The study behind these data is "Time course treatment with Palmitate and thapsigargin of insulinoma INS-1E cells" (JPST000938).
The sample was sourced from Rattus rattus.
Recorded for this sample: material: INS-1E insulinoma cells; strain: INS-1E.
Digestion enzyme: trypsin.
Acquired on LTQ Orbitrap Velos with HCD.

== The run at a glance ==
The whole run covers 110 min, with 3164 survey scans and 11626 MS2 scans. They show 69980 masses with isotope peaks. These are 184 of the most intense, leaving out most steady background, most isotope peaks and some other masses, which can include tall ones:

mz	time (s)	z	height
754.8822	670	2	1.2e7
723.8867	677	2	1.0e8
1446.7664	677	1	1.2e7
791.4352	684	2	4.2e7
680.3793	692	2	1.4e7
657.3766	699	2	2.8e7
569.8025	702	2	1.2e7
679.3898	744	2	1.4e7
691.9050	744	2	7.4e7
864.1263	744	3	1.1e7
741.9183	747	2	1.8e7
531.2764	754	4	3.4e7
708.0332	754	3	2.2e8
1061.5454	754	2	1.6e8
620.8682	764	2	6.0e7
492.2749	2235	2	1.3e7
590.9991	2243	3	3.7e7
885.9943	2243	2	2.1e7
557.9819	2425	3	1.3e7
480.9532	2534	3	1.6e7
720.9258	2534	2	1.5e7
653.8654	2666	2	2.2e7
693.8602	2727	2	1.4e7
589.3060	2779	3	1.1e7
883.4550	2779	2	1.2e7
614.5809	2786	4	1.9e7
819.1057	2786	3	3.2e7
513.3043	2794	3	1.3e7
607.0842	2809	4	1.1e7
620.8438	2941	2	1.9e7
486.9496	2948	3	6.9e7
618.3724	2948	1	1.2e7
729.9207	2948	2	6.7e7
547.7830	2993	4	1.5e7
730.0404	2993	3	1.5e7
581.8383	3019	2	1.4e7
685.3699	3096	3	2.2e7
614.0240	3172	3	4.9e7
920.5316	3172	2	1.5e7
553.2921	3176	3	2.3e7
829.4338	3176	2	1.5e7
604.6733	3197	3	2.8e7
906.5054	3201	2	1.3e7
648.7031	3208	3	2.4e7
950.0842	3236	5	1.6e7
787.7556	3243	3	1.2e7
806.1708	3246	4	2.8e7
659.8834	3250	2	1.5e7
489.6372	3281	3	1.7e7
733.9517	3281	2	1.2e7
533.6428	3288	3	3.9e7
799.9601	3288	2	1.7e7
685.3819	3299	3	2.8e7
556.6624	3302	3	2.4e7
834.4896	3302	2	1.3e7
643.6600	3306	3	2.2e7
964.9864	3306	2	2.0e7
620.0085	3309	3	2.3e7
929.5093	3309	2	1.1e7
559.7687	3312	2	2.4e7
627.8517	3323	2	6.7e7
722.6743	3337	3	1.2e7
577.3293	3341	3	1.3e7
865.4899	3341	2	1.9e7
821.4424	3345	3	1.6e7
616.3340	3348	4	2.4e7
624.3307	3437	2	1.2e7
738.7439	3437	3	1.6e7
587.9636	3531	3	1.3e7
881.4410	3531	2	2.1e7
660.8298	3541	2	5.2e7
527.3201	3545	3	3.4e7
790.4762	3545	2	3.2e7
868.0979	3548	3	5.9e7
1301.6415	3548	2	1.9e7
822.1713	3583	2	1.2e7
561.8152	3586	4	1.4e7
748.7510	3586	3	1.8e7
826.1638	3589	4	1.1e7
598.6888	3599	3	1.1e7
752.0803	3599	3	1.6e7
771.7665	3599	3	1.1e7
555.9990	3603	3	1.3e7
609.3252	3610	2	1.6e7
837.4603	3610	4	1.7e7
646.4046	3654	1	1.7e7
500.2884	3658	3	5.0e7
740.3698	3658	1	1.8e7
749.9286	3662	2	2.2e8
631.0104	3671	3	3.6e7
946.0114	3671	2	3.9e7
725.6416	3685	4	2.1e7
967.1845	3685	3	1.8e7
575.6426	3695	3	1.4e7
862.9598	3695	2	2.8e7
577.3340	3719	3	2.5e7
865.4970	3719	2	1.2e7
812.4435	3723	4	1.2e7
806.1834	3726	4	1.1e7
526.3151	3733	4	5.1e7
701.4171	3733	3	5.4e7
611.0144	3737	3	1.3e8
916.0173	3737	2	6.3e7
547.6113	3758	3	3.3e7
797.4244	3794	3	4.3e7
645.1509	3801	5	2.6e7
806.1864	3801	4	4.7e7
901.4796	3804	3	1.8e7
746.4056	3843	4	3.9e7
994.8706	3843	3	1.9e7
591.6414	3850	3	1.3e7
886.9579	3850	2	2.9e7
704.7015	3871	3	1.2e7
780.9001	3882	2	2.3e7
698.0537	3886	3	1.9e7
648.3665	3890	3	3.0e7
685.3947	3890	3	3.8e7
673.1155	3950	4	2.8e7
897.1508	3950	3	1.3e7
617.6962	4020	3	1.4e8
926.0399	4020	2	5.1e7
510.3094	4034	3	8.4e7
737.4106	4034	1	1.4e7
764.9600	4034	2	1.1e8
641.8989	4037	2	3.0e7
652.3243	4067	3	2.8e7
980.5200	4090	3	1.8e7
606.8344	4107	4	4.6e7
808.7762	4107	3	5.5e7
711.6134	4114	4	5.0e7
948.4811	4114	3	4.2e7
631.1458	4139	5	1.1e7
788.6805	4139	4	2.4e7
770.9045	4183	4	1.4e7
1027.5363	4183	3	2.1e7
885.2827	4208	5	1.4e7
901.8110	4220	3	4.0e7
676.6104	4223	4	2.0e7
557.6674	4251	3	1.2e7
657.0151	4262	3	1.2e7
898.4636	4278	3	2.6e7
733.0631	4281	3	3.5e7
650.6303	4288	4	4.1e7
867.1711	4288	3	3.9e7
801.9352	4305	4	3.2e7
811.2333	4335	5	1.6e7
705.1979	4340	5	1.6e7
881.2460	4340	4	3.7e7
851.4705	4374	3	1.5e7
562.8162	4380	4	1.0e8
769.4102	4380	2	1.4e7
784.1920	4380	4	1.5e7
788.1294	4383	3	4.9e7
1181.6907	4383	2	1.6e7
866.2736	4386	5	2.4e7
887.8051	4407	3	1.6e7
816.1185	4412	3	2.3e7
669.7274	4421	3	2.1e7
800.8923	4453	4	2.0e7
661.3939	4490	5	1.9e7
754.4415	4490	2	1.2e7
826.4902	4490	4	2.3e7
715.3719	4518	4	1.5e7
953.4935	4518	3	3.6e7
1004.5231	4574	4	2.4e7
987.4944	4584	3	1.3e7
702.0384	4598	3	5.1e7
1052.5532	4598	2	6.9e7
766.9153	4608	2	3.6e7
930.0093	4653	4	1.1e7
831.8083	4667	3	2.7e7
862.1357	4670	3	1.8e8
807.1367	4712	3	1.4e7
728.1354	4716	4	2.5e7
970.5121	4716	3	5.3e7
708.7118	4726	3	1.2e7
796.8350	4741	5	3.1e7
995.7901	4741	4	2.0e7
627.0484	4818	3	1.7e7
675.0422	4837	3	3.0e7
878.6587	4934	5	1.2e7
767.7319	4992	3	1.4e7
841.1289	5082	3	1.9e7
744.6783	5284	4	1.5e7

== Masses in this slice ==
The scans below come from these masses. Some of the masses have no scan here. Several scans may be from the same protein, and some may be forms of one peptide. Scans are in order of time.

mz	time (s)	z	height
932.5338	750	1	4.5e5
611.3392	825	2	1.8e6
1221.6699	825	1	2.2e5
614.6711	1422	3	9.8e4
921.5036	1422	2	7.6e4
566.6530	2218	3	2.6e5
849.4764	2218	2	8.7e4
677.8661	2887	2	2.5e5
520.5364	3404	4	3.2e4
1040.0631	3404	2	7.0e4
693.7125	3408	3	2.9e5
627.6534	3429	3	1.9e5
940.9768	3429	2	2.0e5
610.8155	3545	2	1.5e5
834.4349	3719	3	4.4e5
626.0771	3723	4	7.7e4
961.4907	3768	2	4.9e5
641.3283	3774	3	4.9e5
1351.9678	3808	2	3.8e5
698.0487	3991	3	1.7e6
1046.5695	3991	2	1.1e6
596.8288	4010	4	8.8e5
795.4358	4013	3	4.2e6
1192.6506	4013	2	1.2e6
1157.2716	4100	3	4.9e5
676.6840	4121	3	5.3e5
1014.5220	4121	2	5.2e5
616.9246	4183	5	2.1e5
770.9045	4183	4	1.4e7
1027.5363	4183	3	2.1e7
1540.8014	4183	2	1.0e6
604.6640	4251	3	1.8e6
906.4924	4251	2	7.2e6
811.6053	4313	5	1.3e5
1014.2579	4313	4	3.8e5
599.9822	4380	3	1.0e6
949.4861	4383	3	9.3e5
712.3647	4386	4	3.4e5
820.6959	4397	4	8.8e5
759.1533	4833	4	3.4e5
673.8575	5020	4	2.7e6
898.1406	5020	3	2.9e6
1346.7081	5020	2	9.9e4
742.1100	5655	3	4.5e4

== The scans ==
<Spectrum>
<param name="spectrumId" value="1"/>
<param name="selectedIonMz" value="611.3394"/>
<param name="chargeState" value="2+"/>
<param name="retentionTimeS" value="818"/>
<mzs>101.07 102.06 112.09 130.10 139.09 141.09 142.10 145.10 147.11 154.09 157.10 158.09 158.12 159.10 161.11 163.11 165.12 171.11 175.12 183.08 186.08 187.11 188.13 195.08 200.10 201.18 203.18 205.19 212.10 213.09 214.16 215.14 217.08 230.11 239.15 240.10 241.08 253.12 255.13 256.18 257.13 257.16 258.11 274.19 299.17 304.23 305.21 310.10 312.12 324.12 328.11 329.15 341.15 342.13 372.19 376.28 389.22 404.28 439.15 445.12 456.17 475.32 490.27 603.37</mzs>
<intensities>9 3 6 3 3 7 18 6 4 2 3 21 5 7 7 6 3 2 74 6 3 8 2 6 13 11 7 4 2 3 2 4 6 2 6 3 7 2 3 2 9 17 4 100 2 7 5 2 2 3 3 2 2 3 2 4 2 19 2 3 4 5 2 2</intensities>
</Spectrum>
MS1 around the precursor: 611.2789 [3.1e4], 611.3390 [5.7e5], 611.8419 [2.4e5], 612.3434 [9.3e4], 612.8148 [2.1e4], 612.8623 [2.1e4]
Best candidate: [iTRAQ8plex]-VAQETDVR (high, 99%)
Protein: DNA repair protein RAD50 (Rad50, Q9JIL8, Rattus norvegicus)
Identified fragments: 175.12 y1, 274.19 y2, 389.22 y3, 490.27 y4, 404.28 b1, 475.32 b2, 603.37 b3, 158.09 y1-17, 256.18 y2-18, 257.16 y2-17, 372.19 y3-17, 376.28 a1, 200.10 internal AQ, 217.08 internal TD, 230.11 internal QE-28, 240.10 internal QE-18, 258.11 internal QE, 329.15 internal AQE, 101.07 immonium Q, 102.06 immonium E, 112.09 immonium R-17, 305.21 whole tag

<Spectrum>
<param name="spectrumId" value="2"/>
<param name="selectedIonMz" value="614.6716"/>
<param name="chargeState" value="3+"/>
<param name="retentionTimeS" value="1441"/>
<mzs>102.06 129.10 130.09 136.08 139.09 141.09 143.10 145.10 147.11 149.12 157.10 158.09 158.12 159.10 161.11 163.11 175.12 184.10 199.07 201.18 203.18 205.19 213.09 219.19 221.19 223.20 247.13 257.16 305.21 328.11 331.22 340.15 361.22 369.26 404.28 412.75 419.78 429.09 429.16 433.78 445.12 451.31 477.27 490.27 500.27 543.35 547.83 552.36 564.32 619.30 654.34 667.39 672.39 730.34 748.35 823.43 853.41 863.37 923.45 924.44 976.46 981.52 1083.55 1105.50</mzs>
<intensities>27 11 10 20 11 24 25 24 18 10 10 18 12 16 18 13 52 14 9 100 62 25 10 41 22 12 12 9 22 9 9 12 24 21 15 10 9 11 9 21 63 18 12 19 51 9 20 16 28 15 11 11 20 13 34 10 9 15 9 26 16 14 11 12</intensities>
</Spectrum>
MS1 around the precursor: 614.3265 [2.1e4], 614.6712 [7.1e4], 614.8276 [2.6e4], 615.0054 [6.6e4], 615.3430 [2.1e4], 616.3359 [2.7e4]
Best candidate: [iTRAQ8plex]-K[iTRAQ8plex]ELDEEESVR (high, 99%)
Protein: KIF-binding protein (Kifbp, Q4G074, Rattus norvegicus)
Identified fragments: 175.12 y1, 361.22 y3, 490.27 y4, 619.30 y5, 748.35 y6, 863.37 y7, 976.46 y8, 1105.50 y9, 369.26 b1^2, 433.78 b2^2, 547.83 b4^2, 158.09 y1-17, 257.16 y2-17, 730.34 y6-18, 102.06 immonium E, 305.21 whole tag

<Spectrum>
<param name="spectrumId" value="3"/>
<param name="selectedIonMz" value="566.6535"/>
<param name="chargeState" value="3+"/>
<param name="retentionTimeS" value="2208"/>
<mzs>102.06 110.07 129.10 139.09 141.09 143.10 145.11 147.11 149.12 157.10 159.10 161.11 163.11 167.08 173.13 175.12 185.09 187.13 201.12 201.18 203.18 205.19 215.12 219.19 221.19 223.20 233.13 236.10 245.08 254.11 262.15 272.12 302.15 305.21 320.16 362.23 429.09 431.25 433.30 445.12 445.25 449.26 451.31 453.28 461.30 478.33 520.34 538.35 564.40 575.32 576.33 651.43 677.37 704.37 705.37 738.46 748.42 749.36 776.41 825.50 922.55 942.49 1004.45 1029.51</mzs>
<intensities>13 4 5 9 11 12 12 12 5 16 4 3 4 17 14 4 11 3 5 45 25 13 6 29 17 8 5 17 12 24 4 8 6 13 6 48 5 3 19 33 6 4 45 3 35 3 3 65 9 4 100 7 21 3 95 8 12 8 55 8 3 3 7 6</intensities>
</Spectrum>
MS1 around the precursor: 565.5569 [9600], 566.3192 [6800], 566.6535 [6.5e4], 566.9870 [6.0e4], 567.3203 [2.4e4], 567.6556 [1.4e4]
Best candidate: [iTRAQ8plex]-GVDEAPSSISK[iTRAQ8plex] (high, 99%)
Protein: Snf2-related CREBBP activator protein (Srcap, A0A8I5ZYJ1, Rattus norvegicus)
Identified fragments: 451.31 y1, 538.35 y2, 651.43 y3, 738.46 y4, 825.50 y5, 922.55 y6, 362.23 b1, 461.30 b2, 576.33 b3, 705.37 b4, 776.41 b5, 520.34 y2-18, 942.49 b7-18, 1029.51 b8-18, 433.30 a2, 677.37 a4, 748.42 a5, 157.10 internal PS-28, 167.08 internal PS-18, 173.13 internal SI-28, 185.09 internal PS, 201.12 internal SI, 245.08 internal DE, 254.11 internal PSS-18, 272.12 internal PSS, 102.06 immonium E, 305.21 whole tag

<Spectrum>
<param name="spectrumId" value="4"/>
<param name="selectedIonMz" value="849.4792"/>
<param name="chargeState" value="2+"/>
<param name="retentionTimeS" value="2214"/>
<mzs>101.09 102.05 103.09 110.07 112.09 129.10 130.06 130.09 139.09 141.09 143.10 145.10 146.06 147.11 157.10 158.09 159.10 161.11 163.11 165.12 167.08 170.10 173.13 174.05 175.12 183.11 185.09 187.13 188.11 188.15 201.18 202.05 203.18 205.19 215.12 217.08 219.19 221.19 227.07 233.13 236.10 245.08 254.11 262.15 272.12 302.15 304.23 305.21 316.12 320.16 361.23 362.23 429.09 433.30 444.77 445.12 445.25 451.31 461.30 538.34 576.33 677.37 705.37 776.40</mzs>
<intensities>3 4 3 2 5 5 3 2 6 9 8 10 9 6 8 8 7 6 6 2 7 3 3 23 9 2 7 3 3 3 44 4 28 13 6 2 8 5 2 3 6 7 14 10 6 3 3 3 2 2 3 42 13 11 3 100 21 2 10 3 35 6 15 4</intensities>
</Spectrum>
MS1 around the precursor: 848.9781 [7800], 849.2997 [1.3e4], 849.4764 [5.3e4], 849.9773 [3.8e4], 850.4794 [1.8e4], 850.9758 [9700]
Same neutral mass as scan 3, in a different charge state and at about the same time. Recurring here: that scan's b1, b2, b3, b4, b5, y1 and y2.
Best candidate: [iTRAQ8plex]-GVDEAPSSISK[iTRAQ8plex] (high, 99%)
Protein: Snf2-related CREBBP activator protein (Srcap, A0A8I5ZYJ1, Rattus norvegicus)
Identified fragments: 451.31 y1, 538.34 y2, 362.23 b1, 461.30 b2, 576.33 b3, 705.37 b4, 776.40 b5, 433.30 a2, 677.37 a4, 254.11 internal PSS-18, 272.12 internal PSS, 316.12 internal DEA, 102.05 immonium E, 305.21 whole tag

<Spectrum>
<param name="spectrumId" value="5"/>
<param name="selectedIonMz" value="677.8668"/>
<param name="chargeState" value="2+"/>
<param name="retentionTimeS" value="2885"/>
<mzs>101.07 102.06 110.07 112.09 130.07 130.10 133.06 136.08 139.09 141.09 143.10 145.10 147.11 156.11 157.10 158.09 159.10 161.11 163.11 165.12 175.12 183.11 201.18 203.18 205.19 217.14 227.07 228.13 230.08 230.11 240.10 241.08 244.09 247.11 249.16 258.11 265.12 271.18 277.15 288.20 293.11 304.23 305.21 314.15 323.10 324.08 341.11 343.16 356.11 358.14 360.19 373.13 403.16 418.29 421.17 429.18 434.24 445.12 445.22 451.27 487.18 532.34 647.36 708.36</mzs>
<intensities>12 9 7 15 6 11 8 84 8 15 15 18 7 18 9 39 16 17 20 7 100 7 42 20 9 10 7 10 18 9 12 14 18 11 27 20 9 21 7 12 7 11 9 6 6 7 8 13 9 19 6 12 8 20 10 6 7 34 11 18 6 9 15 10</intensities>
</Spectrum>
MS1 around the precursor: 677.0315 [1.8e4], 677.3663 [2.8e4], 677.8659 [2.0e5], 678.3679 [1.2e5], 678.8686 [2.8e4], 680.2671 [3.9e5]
Best candidate: [iTRAQ8plex]-LNDQEYLR (high, 99%)
Protein: Kinetochore associated 1 (Kntc1, A0A8I6G9X6, Rattus norvegicus)
Identified fragments: 175.12 y1, 288.20 y2, 451.27 y3, 708.36 y5, 418.29 b1, 532.34 b2, 647.36 b3, 158.09 y1-17, 271.18 y2-17, 434.24 y3-17, 358.14 internal NDQ, 373.13 internal DQE, 403.16 internal QEY-18, 421.17 internal QEY, 487.18 internal NDQE, 101.07 immonium Q, 102.06 immonium E, 112.09 immonium R-17, 136.08 immonium Y, 305.21 whole tag

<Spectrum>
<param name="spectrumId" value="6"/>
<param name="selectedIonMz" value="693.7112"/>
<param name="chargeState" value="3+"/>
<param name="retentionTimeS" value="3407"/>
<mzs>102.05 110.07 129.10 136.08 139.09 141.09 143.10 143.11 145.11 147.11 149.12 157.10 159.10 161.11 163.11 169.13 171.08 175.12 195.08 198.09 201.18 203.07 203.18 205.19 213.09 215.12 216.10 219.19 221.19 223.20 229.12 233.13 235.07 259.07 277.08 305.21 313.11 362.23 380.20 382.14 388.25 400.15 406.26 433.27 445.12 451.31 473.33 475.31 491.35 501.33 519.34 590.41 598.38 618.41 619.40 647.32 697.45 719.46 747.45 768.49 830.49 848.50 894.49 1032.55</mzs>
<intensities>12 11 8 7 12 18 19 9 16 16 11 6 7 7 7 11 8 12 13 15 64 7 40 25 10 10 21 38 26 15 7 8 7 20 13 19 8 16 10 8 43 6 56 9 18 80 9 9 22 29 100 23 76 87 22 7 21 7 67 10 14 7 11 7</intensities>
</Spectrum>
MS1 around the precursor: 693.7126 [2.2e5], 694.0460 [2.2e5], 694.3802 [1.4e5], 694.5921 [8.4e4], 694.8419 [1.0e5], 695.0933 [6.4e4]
Best candidate: [iTRAQ8plex]-TLVEM[Oxidation]SDNTAVFK[iTRAQ8plex] (high, 99%)
Protein: Inhibitor of nuclear factor kappa-B kinase-interacting protein (Ikbip, Q5EAJ6, Rattus norvegicus)
Identified fragments: 451.31 y1, 598.38 y2, 697.45 y3, 768.49 y4, 406.26 b1, 519.34 b2, 618.41 b3, 747.45 b4, 894.49 b5, 501.33 b2-18, 830.49 b5-64, 1032.55 b7-64, 491.35 a2, 590.41 a3, 719.46 a4, 198.09 internal NT-18, 203.07 internal SD, 216.10 internal NT, 229.12 internal VE, 235.07 internal M[Oxidation]S, 259.07 internal EM[Oxidation]-18, 277.08 internal EM[Oxidation], 102.05 immonium E, 305.21 whole tag, 619.40 b3 iso1

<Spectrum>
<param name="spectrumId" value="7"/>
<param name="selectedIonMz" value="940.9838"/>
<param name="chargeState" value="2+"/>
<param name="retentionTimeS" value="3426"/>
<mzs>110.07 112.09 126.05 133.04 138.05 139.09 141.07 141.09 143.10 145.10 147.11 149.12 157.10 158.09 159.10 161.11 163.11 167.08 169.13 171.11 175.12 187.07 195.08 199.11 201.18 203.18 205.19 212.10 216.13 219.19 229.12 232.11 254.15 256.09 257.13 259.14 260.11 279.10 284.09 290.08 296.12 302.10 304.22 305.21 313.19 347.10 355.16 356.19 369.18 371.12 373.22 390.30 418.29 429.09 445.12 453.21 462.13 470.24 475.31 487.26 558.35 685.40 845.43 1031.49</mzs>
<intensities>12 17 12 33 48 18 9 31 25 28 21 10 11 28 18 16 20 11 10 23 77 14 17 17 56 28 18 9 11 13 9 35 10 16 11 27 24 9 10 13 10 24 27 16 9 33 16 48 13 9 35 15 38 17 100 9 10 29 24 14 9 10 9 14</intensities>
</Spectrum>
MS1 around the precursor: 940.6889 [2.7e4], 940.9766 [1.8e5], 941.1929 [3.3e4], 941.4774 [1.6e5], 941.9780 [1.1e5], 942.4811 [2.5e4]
Best candidate: [iTRAQ8plex]-IGM[Oxidation]IDGEC[Carbamidomethyl]VVNPTR (fairly high, 90%)
Protein: Polyribonucleotide nucleotidyltransferase 1, mitochondrial (Pnpt1, G3V6G7, Rattus norvegicus)
Identified fragments: 175.12 y1, 373.22 y3, 487.26 y4, 685.40 y6, 845.43 y7, 1031.49 y9, 418.29 b1, 475.31 b2, 158.09 y1-17, 259.14 y2-17, 356.19 y3-17, 470.24 y4-17, 558.35 b3-64, 390.30 a1, 284.09 internal DGE-18, 302.10 internal DGE, 313.19 internal VVN, 347.10 internal GEC[Carbamidomethyl], 462.13 internal DGEC[Carbamidomethyl], 112.09 immonium R-17, 133.04 immonium C(cam), 305.21 whole tag

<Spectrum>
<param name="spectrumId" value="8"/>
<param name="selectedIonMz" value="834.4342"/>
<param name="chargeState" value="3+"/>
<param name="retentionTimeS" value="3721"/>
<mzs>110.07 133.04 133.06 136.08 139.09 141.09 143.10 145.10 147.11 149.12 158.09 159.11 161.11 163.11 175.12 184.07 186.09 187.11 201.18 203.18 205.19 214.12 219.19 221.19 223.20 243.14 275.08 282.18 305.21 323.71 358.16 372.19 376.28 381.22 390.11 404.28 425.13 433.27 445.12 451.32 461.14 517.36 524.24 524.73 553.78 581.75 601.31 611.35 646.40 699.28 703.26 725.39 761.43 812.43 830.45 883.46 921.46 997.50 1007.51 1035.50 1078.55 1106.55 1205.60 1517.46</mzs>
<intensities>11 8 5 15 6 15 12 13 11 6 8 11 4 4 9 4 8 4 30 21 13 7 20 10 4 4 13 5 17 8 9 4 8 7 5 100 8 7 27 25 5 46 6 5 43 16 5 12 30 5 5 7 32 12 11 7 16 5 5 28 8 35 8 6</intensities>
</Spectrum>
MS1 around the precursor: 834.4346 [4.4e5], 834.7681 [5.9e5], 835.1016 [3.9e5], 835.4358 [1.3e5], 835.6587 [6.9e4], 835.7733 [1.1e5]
Best candidate: [iTRAQ8plex]-VLEDC[Carbamidomethyl]NAVLSVNASNC[Carbamidomethyl]K[iTRAQ8plex] (high, 99%)
Protein: Zinc finger CCCH type containing 7 A (Zc3h7a, D3ZP12, Rattus norvegicus)
Identified fragments: 451.32 y1, 611.35 y2, 725.39 y3, 812.43 y4, 883.46 y5, 997.50 y6, 404.28 b1, 517.36 b2, 646.40 b3, 761.43 b4, 921.46 b5, 1035.50 b6, 1106.55 b7, 1205.60 b8, 1078.55 y7-18, 376.28 a1, 1007.51 a6, 158.09 internal NA-28, 159.11 internal SV-28, 186.09 internal NA, 187.11 internal SV, 214.12 internal VN, 243.14 internal LE, 275.08 internal C[Carbamidomethyl]N, 358.16 internal LED, 372.19 internal SVNA, 390.11 internal DC[Carbamidomethyl]N, 461.14 internal DC[Carbamidomethyl]NA, 133.04 immonium C(cam), 305.21 whole tag

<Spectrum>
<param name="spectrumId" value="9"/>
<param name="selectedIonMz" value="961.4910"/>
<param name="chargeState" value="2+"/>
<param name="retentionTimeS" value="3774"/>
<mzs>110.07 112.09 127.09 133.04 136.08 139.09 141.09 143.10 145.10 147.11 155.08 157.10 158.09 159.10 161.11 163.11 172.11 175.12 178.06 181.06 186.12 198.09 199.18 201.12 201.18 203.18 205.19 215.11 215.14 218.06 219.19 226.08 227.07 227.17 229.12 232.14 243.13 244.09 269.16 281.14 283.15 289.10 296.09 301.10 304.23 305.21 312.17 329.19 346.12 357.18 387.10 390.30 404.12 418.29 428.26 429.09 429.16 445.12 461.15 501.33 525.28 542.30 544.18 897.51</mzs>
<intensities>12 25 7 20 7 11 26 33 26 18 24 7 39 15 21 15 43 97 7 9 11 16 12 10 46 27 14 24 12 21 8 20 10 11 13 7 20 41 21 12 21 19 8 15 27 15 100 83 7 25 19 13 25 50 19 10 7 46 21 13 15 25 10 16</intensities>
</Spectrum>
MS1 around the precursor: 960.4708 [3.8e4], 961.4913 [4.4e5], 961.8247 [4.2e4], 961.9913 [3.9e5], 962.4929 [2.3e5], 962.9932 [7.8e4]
Best candidate: [iTRAQ8plex]-LM[Oxidation]GC[Carbamidomethyl]QDILENVPGR (high, 99%)
Protein: protein kinase C (Pkn2, A0ABK0LLU6, Rattus norvegicus)
Identified fragments: 175.12 y1, 232.14 y2, 329.19 y3, 428.26 y4, 542.30 y5, 897.51 y8, 418.29 b1, 158.09 y1-17, 215.11 y2-17, 312.17 y3-17, 525.28 y5-17, 501.33 b2-64, 390.30 a1, 346.12 internal GC[Carbamidomethyl]Q, 357.18 internal QDI, 404.12 internal C[Carbamidomethyl]QD, 461.15 internal GC[Carbamidomethyl]QD, 112.09 immonium R-17, 133.04 immonium C(cam), 305.21 whole tag

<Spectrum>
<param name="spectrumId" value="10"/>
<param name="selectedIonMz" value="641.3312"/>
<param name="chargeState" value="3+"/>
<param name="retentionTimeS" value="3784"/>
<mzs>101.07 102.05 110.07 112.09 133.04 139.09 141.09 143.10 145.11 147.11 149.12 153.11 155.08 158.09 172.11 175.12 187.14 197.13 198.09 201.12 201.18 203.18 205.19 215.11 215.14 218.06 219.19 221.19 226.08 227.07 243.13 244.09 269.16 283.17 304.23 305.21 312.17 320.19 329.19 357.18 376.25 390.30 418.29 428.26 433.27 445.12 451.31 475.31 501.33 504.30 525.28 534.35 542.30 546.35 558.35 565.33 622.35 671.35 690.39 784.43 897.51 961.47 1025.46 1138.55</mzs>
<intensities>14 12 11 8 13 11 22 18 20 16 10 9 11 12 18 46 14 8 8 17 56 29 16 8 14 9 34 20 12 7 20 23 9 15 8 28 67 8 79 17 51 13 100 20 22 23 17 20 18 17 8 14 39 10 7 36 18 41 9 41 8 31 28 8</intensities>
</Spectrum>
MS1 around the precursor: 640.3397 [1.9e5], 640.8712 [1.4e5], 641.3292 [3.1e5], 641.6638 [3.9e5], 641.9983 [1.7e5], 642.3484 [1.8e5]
Same neutral mass as scan 9, in a different charge state and at about the same time. Recurring here: scan 9's b1, y1, y3, y4, y5 and y8.
Best candidate: [iTRAQ8plex]-LM[Oxidation]GC[Carbamidomethyl]QDILENVPGR (high, 99%)
Protein: protein kinase C (Pkn2, A0ABK0LLU6, Rattus norvegicus)
Identified fragments: 175.12 y1, 329.19 y3, 428.26 y4, 542.30 y5, 671.35 y6, 784.43 y7, 897.51 y8, 418.29 b1, 565.33 b2, 622.35 b3, 1025.46 b6, 1138.55 b7, 158.09 y1-17, 215.11 y2-17, 312.17 y3-17, 525.28 y5-17, 501.33 b2-64, 558.35 b3-64, 961.47 b6-64, 390.30 a1, 155.08 internal PG, 197.13 internal VP, 215.14 internal LE-28, 218.06 internal GC[Carbamidomethyl], 243.13 internal LE, 244.09 internal QD, 357.18 internal QDI, 101.07 immonium Q, 102.05 immonium E, 112.09 immonium R-17, 133.04 immonium C(cam), 305.21 whole tag

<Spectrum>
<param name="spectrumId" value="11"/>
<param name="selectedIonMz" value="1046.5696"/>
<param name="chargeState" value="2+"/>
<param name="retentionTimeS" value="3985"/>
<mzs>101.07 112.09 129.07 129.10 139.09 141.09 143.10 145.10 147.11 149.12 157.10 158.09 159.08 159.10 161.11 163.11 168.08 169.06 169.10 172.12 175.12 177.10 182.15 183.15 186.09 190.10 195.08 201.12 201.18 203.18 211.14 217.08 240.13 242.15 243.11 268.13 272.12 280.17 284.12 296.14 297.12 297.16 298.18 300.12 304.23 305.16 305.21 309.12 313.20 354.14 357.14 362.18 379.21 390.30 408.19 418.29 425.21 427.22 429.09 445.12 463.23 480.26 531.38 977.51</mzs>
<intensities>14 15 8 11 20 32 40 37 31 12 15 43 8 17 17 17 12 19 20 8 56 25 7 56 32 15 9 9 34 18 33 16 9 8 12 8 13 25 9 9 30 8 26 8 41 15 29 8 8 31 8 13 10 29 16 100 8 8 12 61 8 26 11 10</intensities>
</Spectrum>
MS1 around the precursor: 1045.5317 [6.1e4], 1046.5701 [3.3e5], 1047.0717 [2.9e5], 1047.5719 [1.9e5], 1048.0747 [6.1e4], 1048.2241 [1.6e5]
Best candidate: [iTRAQ8plex]-IIQGQGVDAPLSETGFR (fairly high, 90%)
Protein: Fructose-2,6-bisphosphatase TIGAR (Tigar, A0A0G2K8S8, Rattus norvegicus)
Identified fragments: 175.12 y1, 379.21 y3, 480.26 y4, 977.51 y9, 418.29 b1, 531.38 b2, 158.09 y1-17, 305.16 y2-17, 362.18 y3-17, 463.23 y4-17, 390.30 a1, 243.11 internal GQG, 272.12 internal GVD, 280.17 internal PLS-18, 284.12 internal DAP, 298.18 internal PLS, 427.22 internal PLSE, 101.07 immonium Q, 112.09 immonium R-17, 305.21 whole tag

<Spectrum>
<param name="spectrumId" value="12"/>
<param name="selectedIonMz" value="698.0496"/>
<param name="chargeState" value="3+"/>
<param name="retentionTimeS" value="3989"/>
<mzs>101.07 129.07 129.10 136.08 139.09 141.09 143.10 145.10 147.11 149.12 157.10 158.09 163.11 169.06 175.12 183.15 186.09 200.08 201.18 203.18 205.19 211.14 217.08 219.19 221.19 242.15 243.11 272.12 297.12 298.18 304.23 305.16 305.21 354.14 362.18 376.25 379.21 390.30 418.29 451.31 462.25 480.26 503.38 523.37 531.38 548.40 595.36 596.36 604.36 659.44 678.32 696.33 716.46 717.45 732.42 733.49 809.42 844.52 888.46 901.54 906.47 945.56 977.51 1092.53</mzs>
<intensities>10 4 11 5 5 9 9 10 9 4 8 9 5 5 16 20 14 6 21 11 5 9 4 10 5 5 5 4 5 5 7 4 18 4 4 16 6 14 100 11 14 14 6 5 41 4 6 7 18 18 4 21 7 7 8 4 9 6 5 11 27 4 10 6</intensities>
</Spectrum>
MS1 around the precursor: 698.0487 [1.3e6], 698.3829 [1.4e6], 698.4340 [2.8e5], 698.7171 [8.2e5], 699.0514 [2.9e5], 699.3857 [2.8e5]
Same neutral mass as scan 11, in a different charge state and at about the same time. Recurring here: that scan's b1, b2, y1, y3, y4 and y9.
Best candidate: [iTRAQ8plex]-IIQGQGVDAPLSETGFR (high, 99%)
Protein: Fructose-2,6-bisphosphatase TIGAR (Tigar, A0A0G2K8S8, Rattus norvegicus)
Identified fragments: 175.12 y1, 379.21 y3, 480.26 y4, 696.33 y6, 809.42 y7, 906.47 y8, 977.51 y9, 1092.53 y10, 418.29 b1, 531.38 b2, 659.44 b3, 716.46 b4, 844.52 b5, 901.54 b6, 158.09 y1-17, 362.18 y3-17, 462.25 y4-18, 678.32 y6-18, 888.46 y8-18, 390.30 a1, 503.38 a2, 129.10 internal GV-28, 157.10 internal GV, 183.15 internal PL-28, 186.09 internal QG, 211.14 internal PL, 217.08 internal SE, 242.15 internal IQ, 243.11 internal GQG, 272.12 internal GVD, 298.18 internal PLS, 101.07 immonium Q, 305.21 whole tag

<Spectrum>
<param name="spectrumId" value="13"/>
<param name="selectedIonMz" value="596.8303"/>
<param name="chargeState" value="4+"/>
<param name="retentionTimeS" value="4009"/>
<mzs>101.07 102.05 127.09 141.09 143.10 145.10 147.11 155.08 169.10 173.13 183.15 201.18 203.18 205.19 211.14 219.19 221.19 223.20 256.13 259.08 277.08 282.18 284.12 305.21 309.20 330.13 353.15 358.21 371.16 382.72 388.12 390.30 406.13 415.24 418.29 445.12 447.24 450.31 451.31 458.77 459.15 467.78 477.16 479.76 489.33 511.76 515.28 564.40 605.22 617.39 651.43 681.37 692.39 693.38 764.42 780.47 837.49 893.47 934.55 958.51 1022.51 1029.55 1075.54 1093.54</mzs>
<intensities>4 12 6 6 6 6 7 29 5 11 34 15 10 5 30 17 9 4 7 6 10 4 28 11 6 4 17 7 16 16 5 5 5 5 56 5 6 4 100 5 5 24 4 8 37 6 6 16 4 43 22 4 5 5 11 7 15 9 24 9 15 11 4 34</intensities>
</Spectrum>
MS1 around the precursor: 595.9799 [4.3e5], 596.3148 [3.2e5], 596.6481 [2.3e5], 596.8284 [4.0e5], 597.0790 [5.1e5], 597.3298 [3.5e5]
Best candidate: [iTRAQ8plex]-LAQM[Oxidation]EEAPLFPGESIK[iTRAQ8plex] (high, 99%)
Protein: phosphatidylinositol-3,5-bisphosphate 3-phosphatase (Mtmr1, A0A8I5Y1D5, Rattus norvegicus)
Identified fragments: 451.31 y1, 564.40 y2, 651.43 y3, 780.47 y4, 837.49 y5, 934.55 y6, 467.78 y6^2, 418.29 b1, 489.33 b2, 617.39 b3, 764.42 b4, 893.47 b5, 1022.51 b6, 1093.54 b7, 458.77 y6-18^2, 958.51 b6-64, 1029.55 b7-64, 1075.54 b7-18, 390.30 a1, 127.09 internal PG-28, 155.08 internal PG, 169.10 internal AP, 183.15 internal PL-28, 211.14 internal PL, 259.08 internal M[Oxidation]E-18, 277.08 internal M[Oxidation]E, 282.18 internal APL, 284.12 internal PGE, 330.13 internal EEA, 358.21 internal PLF, 371.16 internal PGES, 388.12 internal M[Oxidation]EE-18, 406.13 internal M[Oxidation]EE, 415.24 internal LFPG, 477.16 internal M[Oxidation]EEA, 101.07 immonium Q, 102.05 immonium E, 305.21 whole tag

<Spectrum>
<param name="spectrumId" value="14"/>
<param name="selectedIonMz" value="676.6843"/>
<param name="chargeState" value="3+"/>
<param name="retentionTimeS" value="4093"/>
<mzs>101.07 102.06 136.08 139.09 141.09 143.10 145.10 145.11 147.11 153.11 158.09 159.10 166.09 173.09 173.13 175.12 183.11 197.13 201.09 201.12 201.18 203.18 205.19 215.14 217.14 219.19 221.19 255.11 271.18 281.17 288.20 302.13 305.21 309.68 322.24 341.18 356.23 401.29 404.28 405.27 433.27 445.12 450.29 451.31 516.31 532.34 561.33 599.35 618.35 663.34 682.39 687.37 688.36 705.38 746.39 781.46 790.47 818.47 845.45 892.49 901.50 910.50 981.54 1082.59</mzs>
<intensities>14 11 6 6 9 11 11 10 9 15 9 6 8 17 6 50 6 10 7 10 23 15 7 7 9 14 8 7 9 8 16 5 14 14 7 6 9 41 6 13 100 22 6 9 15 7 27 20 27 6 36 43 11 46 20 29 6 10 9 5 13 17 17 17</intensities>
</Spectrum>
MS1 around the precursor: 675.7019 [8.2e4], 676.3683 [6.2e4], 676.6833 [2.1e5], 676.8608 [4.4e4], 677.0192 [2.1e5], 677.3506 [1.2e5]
Best candidate: [iTRAQ8plex]-QQGSITAEVM[Oxidation]M[Oxidation]DILR (high, 99%)
Protein: Secernin-2 (Scrn2, Q6AYR8, Rattus norvegicus)
Identified fragments: 175.12 y1, 288.20 y2, 401.29 y3, 516.31 y4, 663.34 y5, 433.27 b1, 561.33 b2, 618.35 b3, 705.38 b4, 818.47 b5, 158.09 y1-17, 271.18 y2-17, 599.35 y5-64, 746.39 y6-64, 845.45 y7-64, 687.37 b4-18, 688.36 b4-17, 901.50 b6-18, 405.27 a1, 790.47 a5, 145.10 internal TA-28, 173.09 internal TA, 173.13 internal SI-28, 183.11 internal SI-18, 197.13 internal IT-18, 201.09 internal AE, 201.12 internal SI, 215.14 internal IT, 302.13 internal TAE, 101.07 immonium Q, 102.06 immonium E, 305.21 whole tag

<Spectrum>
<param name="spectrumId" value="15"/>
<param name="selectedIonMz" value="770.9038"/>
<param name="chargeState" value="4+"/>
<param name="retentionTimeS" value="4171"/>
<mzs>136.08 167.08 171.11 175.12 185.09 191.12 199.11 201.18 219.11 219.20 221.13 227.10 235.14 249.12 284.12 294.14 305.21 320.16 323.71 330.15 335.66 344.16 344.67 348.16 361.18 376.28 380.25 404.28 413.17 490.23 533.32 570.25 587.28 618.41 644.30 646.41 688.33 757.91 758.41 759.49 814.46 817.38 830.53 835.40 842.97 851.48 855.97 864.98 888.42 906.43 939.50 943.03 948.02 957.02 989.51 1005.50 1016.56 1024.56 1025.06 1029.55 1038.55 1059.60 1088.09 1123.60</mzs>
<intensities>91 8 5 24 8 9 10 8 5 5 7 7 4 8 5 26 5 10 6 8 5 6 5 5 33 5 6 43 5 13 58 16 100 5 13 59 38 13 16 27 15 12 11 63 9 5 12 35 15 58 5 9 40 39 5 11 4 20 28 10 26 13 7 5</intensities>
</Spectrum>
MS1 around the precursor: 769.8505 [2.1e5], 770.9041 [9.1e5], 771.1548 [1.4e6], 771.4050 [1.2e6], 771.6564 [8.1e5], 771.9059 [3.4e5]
Best candidate: [iTRAQ8plex]-VEIIANDQGNRITPSYVAFTPEGER (high, 99%)
Protein: Endoplasmic reticulum chaperone BiP (Hspa5, P06761, Rattus norvegicus)
Identified fragments: 175.12 y1, 361.18 y3, 490.23 y4, 587.28 y5, 294.14 y5^2, 688.33 y6, 344.67 y6^2, 835.40 y7, 906.43 y8, 1005.50 y9, 404.28 b1, 533.32 b2, 646.41 b3, 759.49 b4, 830.53 b5, 1059.60 b7, 757.91 b11^2, 814.46 b12^2, 864.98 b13^2, 957.02 b15^2, 1038.55 b16^2, 1088.09 b17^2, 1123.60 b18^2, 344.16 y3-17, 570.25 y5-17, 335.66 y6-18^2, 817.38 y7-18, 888.42 y8-18, 855.97 b13-18^2, 948.02 b15-18^2, 1029.55 b16-18^2, 376.28 a1, 618.41 a3, 167.08 internal PS-18, 171.11 internal VA, 185.09 internal PS, 191.12 internal AF-28, 199.11 internal TP, 219.11 internal AF, 221.13 internal FT-28, 227.10 internal PE, 249.12 internal FT, 284.12 internal PEG, 320.16 internal AFT, 330.15 internal PSY-18, 348.16 internal PSY, 413.17 internal PEGE, 136.08 immonium Y, 305.21 whole tag, 758.41 b11^2 iso1

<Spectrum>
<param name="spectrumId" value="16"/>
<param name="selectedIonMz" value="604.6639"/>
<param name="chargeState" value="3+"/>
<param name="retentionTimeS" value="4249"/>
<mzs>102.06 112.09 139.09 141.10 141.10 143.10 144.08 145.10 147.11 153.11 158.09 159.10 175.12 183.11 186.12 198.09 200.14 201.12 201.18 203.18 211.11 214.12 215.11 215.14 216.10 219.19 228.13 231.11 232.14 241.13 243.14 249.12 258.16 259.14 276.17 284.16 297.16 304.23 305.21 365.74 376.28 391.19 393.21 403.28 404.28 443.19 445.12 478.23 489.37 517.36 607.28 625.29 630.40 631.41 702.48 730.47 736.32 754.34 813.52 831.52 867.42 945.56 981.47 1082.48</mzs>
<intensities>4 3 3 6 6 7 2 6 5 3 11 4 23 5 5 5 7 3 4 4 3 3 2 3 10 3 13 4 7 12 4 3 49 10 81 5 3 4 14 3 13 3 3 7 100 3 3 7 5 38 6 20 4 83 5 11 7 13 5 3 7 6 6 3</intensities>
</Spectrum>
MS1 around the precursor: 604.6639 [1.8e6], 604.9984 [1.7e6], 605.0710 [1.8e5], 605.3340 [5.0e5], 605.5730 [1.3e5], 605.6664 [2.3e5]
Best candidate: [iTRAQ8plex]-VLNVTNLEFSDTR (high, 99%)
Protein: Lysine-specific demethylase PHF2 (Phf2, A0A8I5ZVJ1, Rattus norvegicus)
Identified fragments: 175.12 y1, 276.17 y2, 391.19 y3, 478.23 y4, 625.29 y5, 754.34 y6, 867.42 y7, 981.47 y8, 404.28 b1, 517.36 b2, 631.41 b3, 730.47 b4, 831.52 b5, 945.56 b6, 158.09 y1-17, 258.16 y2-18, 259.14 y2-17, 607.28 y5-18, 736.32 y6-18, 813.52 b5-18, 376.28 a1, 489.37 a2, 702.48 a4, 183.11 internal VT-18, 186.12 internal NV-28, 198.09 internal TN-18, 200.14 internal LN-28, 201.12 internal VT, 214.12 internal NV, 215.14 internal LE-28, 216.10 internal TN, 228.13 internal LN, 243.14 internal LE, 102.06 immonium E, 112.09 immonium R-17, 305.21 whole tag

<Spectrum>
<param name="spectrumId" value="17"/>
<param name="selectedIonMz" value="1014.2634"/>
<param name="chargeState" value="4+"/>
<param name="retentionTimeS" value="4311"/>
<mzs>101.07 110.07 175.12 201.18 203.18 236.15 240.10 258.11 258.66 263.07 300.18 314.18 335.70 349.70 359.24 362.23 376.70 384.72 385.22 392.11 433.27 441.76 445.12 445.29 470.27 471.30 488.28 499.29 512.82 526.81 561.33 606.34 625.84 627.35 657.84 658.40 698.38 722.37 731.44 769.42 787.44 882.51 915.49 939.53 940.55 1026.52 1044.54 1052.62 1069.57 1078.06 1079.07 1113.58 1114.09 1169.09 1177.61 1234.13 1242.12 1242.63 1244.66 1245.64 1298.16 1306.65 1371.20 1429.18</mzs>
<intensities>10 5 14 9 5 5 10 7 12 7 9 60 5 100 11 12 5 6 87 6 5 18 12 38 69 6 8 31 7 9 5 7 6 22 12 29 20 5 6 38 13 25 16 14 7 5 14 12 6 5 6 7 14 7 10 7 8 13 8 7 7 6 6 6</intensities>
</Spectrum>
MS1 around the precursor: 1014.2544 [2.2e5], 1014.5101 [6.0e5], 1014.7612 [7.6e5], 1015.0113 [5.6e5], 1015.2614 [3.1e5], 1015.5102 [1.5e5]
Best candidate: [iTRAQ8plex]-GHQAALGLM[Oxidation]DEQEQAQLRQEQQSLEQEGLEALR (high, 99%)
Protein: Secernin-2 (Scrn2, Q6AYR8, Rattus norvegicus)
Identified fragments: 175.12 y1, 359.24 y3, 488.28 y4, 658.40 y6, 787.44 y7, 915.49 y8, 1044.54 y9, 1244.66 y11, 1078.06 y18^2, 1113.58 y19^2, 1177.61 y20^2, 1242.12 y21^2, 362.23 b1, 499.29 b2, 627.35 b3, 314.18 b3^2, 698.38 b4, 349.70 b4^2, 769.42 b5, 385.22 b5^2, 882.51 b6, 441.76 b6^2, 939.53 b7, 470.27 b7^2, 1052.62 b8, 526.81 b8^2, 657.84 b10^2, 722.37 b11^2, 1026.52 y9-18, 1169.09 y20-17^2, 376.70 b5-17^2, 471.30 a2, 240.10 internal EQ-18, 258.11 internal EQ, 263.07 internal M[Oxidation]D, 392.11 internal M[Oxidation]DE, 101.07 immonium Q, 110.07 immonium H, 940.55 b7 iso1, 1114.09 y19^2 iso1, 1242.63 y21^2 iso1

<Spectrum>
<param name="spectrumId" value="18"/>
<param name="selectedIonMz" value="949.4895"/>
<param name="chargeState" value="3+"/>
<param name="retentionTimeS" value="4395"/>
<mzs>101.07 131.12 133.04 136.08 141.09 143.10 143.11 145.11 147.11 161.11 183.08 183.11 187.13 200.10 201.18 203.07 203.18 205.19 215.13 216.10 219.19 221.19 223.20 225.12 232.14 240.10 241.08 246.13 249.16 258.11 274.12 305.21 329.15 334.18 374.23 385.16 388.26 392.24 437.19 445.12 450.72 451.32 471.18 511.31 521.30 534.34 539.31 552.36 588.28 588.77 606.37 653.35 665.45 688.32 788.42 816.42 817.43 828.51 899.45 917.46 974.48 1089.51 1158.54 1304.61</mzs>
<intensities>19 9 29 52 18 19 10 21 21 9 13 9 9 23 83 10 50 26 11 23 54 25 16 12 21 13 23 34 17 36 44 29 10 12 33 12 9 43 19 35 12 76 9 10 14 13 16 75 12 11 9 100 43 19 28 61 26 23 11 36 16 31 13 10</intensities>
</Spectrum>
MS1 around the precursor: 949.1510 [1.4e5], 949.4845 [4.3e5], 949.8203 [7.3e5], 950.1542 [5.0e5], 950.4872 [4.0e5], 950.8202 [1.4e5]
Best candidate: [iTRAQ8plex]-SFNYTGDSQAQELC[Carbamidomethyl]LYLTK[iTRAQ8plex] (high, 99%)
Protein: Gamma-tubulin complex component (Tubgcp2, A6HXD6, Rattus norvegicus)
Identified fragments: 451.32 y1, 552.36 y2, 665.45 y3, 828.51 y4, 392.24 b1, 539.31 b2, 653.35 b3, 816.42 b4, 917.46 b5, 974.48 b6, 1089.51 b7, 1304.61 b9, 521.30 b2-18, 899.45 b5-18, 1158.54 b8-18, 511.31 a2, 788.42 a4, 329.15 internal AQE, 437.19 internal C[Carbamidomethyl]LY, 101.07 immonium Q, 133.04 immonium C(cam), 136.08 immonium Y, 305.21 whole tag, 817.43 b4 iso1

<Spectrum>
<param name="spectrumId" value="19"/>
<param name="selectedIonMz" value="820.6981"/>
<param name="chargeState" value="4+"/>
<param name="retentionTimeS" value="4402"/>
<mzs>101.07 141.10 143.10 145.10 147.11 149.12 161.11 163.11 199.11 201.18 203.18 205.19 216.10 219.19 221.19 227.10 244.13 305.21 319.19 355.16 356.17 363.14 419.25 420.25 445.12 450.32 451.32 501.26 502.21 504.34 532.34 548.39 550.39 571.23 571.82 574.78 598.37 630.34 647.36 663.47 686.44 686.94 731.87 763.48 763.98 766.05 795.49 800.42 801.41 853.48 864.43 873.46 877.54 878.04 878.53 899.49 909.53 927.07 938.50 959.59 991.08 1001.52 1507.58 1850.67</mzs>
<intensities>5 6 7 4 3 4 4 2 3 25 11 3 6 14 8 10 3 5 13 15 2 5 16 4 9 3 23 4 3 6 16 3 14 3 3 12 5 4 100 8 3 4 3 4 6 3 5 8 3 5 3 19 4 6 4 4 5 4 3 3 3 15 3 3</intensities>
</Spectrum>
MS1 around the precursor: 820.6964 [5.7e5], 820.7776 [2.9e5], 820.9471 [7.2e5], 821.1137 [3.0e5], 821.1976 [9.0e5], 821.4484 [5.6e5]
Best candidate: [iTRAQ8plex]-NLDPEQM[Oxidation]SQVLDAM[Oxidation]FEK[iTRAQ8plex]LVK[iTRAQ8plex] (high, 99%)
Protein: cAMP-dependent protein kinase type II-beta regulatory subunit (Prkar2b, P12369, Rattus norvegicus)
Identified fragments: 451.32 y1, 550.39 y2, 663.47 y3, 548.39 y4^2, 686.44 y6^2, 795.49 y8^2, 909.53 y10^2, 419.25 b1, 532.34 b2, 647.36 b3, 873.46 b5, 1001.52 b6, 763.48 y8-64^2, 877.54 y10-64^2, 630.34 b3-17, 504.34 a2, 199.11 internal PE-28, 216.10 internal SQ, 227.10 internal PE, 355.16 internal PEQ, 363.14 internal QM[Oxidation]S, 101.07 immonium Q, 305.21 whole tag, 420.25 b1 iso1, 686.94 y6^2 iso1, 763.98 y8-64^2 iso1, 878.04 y10-64^2 iso1

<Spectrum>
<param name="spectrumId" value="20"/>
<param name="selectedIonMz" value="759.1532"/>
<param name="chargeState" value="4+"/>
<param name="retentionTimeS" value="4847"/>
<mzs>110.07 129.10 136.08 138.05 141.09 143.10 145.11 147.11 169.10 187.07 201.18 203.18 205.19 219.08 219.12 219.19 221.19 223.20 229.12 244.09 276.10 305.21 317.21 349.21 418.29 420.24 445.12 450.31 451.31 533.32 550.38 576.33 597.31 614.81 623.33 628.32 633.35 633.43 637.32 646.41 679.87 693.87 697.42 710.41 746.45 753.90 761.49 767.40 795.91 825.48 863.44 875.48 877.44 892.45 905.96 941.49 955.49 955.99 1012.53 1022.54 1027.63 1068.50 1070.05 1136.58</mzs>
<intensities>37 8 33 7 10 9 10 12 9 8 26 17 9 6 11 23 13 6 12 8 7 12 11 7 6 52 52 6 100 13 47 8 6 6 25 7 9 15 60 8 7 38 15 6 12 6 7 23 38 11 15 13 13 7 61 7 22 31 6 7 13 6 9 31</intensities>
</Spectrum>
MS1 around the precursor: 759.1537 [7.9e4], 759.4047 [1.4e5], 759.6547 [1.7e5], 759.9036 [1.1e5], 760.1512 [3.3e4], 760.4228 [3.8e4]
Best candidate: [iTRAQ8plex]-N[Deamidated]GVGLEFNHLFGYGVLDAGAM[Oxidation]VK[iTRAQ8plex] (high, 99%)
Protein: Neuroendocrine convertase 2 (Pcsk2, P28841, Rattus norvegicus)
Identified fragments: 451.31 y1, 550.38 y2, 697.42 y3, 349.21 y3^2, 825.48 y5, 420.24 b1, 576.33 b3, 633.35 b4, 875.48 b6, 1022.54 b7, 1136.58 b8, 637.32 b9^2, 693.87 b10^2, 767.40 b11^2, 795.91 b12^2, 877.44 b13^2, 905.96 b14^2, 955.49 b15^2, 633.43 y3-64, 317.21 y3-64^2, 761.49 y5-64, 628.32 b9-18^2, 187.07 internal DA, 219.08 internal AM[Oxidation], 229.12 internal LD, 244.09 internal DAG, 276.10 internal GAM[Oxidation], 110.07 immonium H, 136.08 immonium Y, 305.21 whole tag, 955.99 b15^2 iso1

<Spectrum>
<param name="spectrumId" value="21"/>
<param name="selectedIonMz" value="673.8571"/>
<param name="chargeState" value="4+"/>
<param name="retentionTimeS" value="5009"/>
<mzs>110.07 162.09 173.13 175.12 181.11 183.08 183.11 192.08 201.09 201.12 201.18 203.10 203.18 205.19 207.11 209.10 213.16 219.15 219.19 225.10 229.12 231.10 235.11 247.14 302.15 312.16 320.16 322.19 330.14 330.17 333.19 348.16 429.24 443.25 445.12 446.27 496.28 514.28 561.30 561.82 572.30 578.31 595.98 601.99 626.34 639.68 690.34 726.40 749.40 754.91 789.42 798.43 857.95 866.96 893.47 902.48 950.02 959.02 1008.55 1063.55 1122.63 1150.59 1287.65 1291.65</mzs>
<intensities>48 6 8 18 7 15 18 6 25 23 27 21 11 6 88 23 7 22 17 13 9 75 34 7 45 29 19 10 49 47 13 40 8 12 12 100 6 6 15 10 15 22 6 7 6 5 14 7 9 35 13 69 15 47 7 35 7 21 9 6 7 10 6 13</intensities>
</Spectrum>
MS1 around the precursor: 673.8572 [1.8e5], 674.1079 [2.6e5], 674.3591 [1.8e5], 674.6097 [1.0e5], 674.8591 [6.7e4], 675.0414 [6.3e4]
Best candidate: [Acetyl]-ASFVTEVLAHSGSLEK[iTRAQ8plex]EDLGTR (high, 99%)
Protein: Centromere/kinetochore protein zw10 homolog (Zw10, Q4V8C2, Rattus norvegicus)
Identified fragments: 175.12 y1, 333.19 y3, 446.27 y4, 561.30 y5, 690.34 y6, 1122.63 y7, 561.82 y7^2, 626.34 y8^2, 726.40 y10^2, 754.91 y11^2, 798.43 y12^2, 866.96 y13^2, 578.31 y13^3, 902.48 y14^2, 601.99 y14^3, 959.02 y15^2, 639.68 y15^3, 1008.55 y16^2, 749.40 y18^3, 201.09 b2, 348.16 b3, 429.24 y4-17, 789.42 y12-18^2, 857.95 y13-18^2, 893.47 y14-18^2, 950.02 y15-18^2, 183.08 b2-18, 330.14 b3-18, 320.16 a3, 173.13 internal VT-28, 181.11 internal AH-28, 183.11 internal VT-18, 201.12 internal VT, 203.10 internal TE-28, 207.11 internal SF-28, 209.10 internal AH, 213.16 internal VL, 219.15 internal FV-28, 225.10 internal HS, 229.12 internal EV, 231.10 internal TE, 235.11 internal SF, 247.14 internal FV, 312.16 internal VTE-18, 322.19 internal LAH, 330.17 internal VTE, 443.25 internal TEVL, 110.07 immonium H

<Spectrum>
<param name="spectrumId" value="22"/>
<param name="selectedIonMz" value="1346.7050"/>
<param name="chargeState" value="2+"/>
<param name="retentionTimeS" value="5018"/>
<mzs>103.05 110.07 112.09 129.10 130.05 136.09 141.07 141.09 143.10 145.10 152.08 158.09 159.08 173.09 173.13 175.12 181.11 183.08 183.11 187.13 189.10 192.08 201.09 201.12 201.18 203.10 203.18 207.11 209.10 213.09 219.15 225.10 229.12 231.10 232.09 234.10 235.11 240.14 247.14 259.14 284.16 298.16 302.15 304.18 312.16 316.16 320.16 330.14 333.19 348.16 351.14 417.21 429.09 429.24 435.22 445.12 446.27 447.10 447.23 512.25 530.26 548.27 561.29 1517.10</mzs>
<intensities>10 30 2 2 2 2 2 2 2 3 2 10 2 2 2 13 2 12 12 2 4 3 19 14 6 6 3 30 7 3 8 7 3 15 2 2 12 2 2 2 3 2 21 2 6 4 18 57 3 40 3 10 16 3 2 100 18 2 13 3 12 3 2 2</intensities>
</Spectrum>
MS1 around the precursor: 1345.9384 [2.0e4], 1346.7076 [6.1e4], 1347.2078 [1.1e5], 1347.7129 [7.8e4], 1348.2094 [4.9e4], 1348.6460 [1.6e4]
The same neutral mass as scan 21, at another charge and at about the same time. The peaks in common include that scan's b2, b3, y1, y3, y4 and y5.
Best candidate: [Acetyl]-ASFVTEVLAHSGSLEK[iTRAQ8plex]EDLGTR (fairly high, 90%)
Protein: Centromere/kinetochore protein zw10 homolog (Zw10, Q4V8C2, Rattus norvegicus)
Identified fragments: 175.12 y1, 333.19 y3, 446.27 y4, 561.29 y5, 201.09 b2, 348.16 b3, 447.23 b4, 548.27 b5, 158.09 y1-17, 259.14 y2-17, 316.16 y3-17, 429.24 y4-17, 183.08 b2-18, 330.14 b3-18, 530.26 b5-18, 173.09 a2, 320.16 a3, 141.07 internal GT-18, 159.08 internal GT, 173.13 internal VT-28, 181.11 internal AH-28, 183.11 internal VT-18, 201.12 internal VT, 203.10 internal TE-28, 207.11 internal SF-28, 209.10 internal AH, 213.09 internal TE-18, 219.15 internal FV-28, 225.10 internal HS, 229.12 internal EV, 231.10 internal TE, 232.09 internal SGS, 235.11 internal SF, 247.14 internal FV, 435.22 internal SFVT, 110.07 immonium H, 112.09 immonium R-17

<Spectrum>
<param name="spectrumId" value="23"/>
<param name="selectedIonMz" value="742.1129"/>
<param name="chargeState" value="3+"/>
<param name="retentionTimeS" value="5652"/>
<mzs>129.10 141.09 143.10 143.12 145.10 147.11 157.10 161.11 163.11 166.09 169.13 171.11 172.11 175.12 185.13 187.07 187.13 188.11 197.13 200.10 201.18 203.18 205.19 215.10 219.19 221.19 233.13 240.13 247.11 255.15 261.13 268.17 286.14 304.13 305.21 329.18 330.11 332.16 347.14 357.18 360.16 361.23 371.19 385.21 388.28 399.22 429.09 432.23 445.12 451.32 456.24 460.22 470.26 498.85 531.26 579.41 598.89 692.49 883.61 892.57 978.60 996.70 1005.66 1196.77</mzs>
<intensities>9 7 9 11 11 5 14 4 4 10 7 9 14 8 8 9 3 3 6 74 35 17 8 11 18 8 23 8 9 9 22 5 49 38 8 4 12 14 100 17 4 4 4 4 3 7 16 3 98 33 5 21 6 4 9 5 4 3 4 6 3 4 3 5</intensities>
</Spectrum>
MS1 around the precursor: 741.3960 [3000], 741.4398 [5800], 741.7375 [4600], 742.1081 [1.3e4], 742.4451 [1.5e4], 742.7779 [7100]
Best candidate: unknown

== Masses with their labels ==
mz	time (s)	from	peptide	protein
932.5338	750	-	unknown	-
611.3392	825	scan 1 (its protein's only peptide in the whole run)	[iTRAQ8plex]-VAQETDVR	Rad50 (rests on one peptide)
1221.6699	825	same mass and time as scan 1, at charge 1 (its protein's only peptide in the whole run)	[iTRAQ8plex]-VAQETDVR	Rad50 (rests on one peptide)
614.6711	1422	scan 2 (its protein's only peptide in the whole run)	[iTRAQ8plex]-K[iTRAQ8plex]ELDEEESVR	Kifbp (rests on one peptide)
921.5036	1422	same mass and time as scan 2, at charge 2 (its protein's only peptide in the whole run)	[iTRAQ8plex]-K[iTRAQ8plex]ELDEEESVR	Kifbp (rests on one peptide)
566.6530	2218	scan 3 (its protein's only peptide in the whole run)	[iTRAQ8plex]-GVDEAPSSISK[iTRAQ8plex]	Srcap (rests on one peptide)
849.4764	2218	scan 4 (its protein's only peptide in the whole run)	[iTRAQ8plex]-GVDEAPSSISK[iTRAQ8plex]	Srcap (rests on one peptide)
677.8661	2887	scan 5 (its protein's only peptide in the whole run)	[iTRAQ8plex]-LNDQEYLR	Kntc1 (rests on one peptide)
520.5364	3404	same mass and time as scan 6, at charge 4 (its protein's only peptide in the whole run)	[iTRAQ8plex]-TLVEM[Oxidation]SDNTAVFK[iTRAQ8plex]	Ikbip (rests on one peptide)
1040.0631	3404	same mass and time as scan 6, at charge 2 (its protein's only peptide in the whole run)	[iTRAQ8plex]-TLVEM[Oxidation]SDNTAVFK[iTRAQ8plex]	Ikbip (rests on one peptide)
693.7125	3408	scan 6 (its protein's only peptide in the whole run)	[iTRAQ8plex]-TLVEM[Oxidation]SDNTAVFK[iTRAQ8plex]	Ikbip (rests on one peptide)
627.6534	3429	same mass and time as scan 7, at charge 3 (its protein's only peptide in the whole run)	[iTRAQ8plex]-IGM[Oxidation]IDGEC[Carbamidomethyl]VVNPTR	Pnpt1 (rests on one peptide)
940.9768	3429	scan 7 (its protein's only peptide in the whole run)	[iTRAQ8plex]-IGM[Oxidation]IDGEC[Carbamidomethyl]VVNPTR	Pnpt1 (rests on one peptide)
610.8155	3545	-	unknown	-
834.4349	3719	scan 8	[iTRAQ8plex]-VLEDC[Carbamidomethyl]NAVLSVNASNC[Carbamidomethyl]K[iTRAQ8plex]	Zc3h7a
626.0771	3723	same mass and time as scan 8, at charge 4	[iTRAQ8plex]-VLEDC[Carbamidomethyl]NAVLSVNASNC[Carbamidomethyl]K[iTRAQ8plex]	Zc3h7a
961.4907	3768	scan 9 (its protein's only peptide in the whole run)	[iTRAQ8plex]-LM[Oxidation]GC[Carbamidomethyl]QDILENVPGR	Pkn2 (rests on one peptide)
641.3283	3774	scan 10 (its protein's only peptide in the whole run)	[iTRAQ8plex]-LM[Oxidation]GC[Carbamidomethyl]QDILENVPGR	Pkn2 (rests on one peptide)
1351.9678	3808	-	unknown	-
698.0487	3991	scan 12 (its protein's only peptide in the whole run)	[iTRAQ8plex]-IIQGQGVDAPLSETGFR	Tigar (rests on one peptide)
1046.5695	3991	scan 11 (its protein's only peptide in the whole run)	[iTRAQ8plex]-IIQGQGVDAPLSETGFR	Tigar (rests on one peptide)
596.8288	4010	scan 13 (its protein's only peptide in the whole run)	[iTRAQ8plex]-LAQM[Oxidation]EEAPLFPGESIK[iTRAQ8plex]	Mtmr1 (rests on one peptide)
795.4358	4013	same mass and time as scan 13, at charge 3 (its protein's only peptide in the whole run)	[iTRAQ8plex]-LAQM[Oxidation]EEAPLFPGESIK[iTRAQ8plex]	Mtmr1 (rests on one peptide)
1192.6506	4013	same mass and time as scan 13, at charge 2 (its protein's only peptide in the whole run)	[iTRAQ8plex]-LAQM[Oxidation]EEAPLFPGESIK[iTRAQ8plex]	Mtmr1 (rests on one peptide)
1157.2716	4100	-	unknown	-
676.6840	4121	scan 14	[iTRAQ8plex]-QQGSITAEVM[Oxidation]M[Oxidation]DILR	Scrn2
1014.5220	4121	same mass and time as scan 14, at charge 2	[iTRAQ8plex]-QQGSITAEVM[Oxidation]M[Oxidation]DILR	Scrn2
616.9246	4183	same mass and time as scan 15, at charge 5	[iTRAQ8plex]-VEIIANDQGNRITPSYVAFTPEGER	Hspa5
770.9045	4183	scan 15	[iTRAQ8plex]-VEIIANDQGNRITPSYVAFTPEGER	Hspa5
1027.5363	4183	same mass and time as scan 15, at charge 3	[iTRAQ8plex]-VEIIANDQGNRITPSYVAFTPEGER	Hspa5
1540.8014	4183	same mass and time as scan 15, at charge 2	[iTRAQ8plex]-VEIIANDQGNRITPSYVAFTPEGER	Hspa5
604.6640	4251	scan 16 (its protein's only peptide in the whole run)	[iTRAQ8plex]-VLNVTNLEFSDTR	Phf2 (rests on one peptide)
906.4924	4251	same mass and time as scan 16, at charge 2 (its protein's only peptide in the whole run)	[iTRAQ8plex]-VLNVTNLEFSDTR	Phf2 (rests on one peptide)
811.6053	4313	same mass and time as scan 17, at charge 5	[iTRAQ8plex]-GHQAALGLM[Oxidation]DEQEQAQLRQEQQSLEQEGLEALR	Scrn2
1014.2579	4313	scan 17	[iTRAQ8plex]-GHQAALGLM[Oxidation]DEQEQAQLRQEQQSLEQEGLEALR	Scrn2
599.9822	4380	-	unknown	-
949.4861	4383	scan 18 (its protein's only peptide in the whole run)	[iTRAQ8plex]-SFNYTGDSQAQELC[Carbamidomethyl]LYLTK[iTRAQ8plex]	Tubgcp2 (rests on one peptide)
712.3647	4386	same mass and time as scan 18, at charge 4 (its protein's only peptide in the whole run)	[iTRAQ8plex]-SFNYTGDSQAQELC[Carbamidomethyl]LYLTK[iTRAQ8plex]	Tubgcp2 (rests on one peptide)
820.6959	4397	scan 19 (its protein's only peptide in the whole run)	[iTRAQ8plex]-NLDPEQM[Oxidation]SQVLDAM[Oxidation]FEK[iTRAQ8plex]LVK[iTRAQ8plex]	Prkar2b (rests on one peptide)
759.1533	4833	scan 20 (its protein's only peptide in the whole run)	[iTRAQ8plex]-N[Deamidated]GVGLEFNHLFGYGVLDAGAM[Oxidation]VK[iTRAQ8plex]	Pcsk2 (rests on one peptide)
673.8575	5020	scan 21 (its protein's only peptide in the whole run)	[Acetyl]-ASFVTEVLAHSGSLEK[iTRAQ8plex]EDLGTR	Zw10 (rests on one peptide)
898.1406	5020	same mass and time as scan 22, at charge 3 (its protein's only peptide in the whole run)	[Acetyl]-ASFVTEVLAHSGSLEK[iTRAQ8plex]EDLGTR	Zw10 (rests on one peptide)
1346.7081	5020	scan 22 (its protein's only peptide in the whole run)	[Acetyl]-ASFVTEVLAHSGSLEK[iTRAQ8plex]EDLGTR	Zw10 (rests on one peptide)
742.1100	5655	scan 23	unknown	-

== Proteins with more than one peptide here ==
- Scans 14 and 17: 2 peptides of Secernin-2 (Scrn2, Q6AYR8, Rattus norvegicus). These scans cover residues 256-270 and 361-393 of its 423 residues.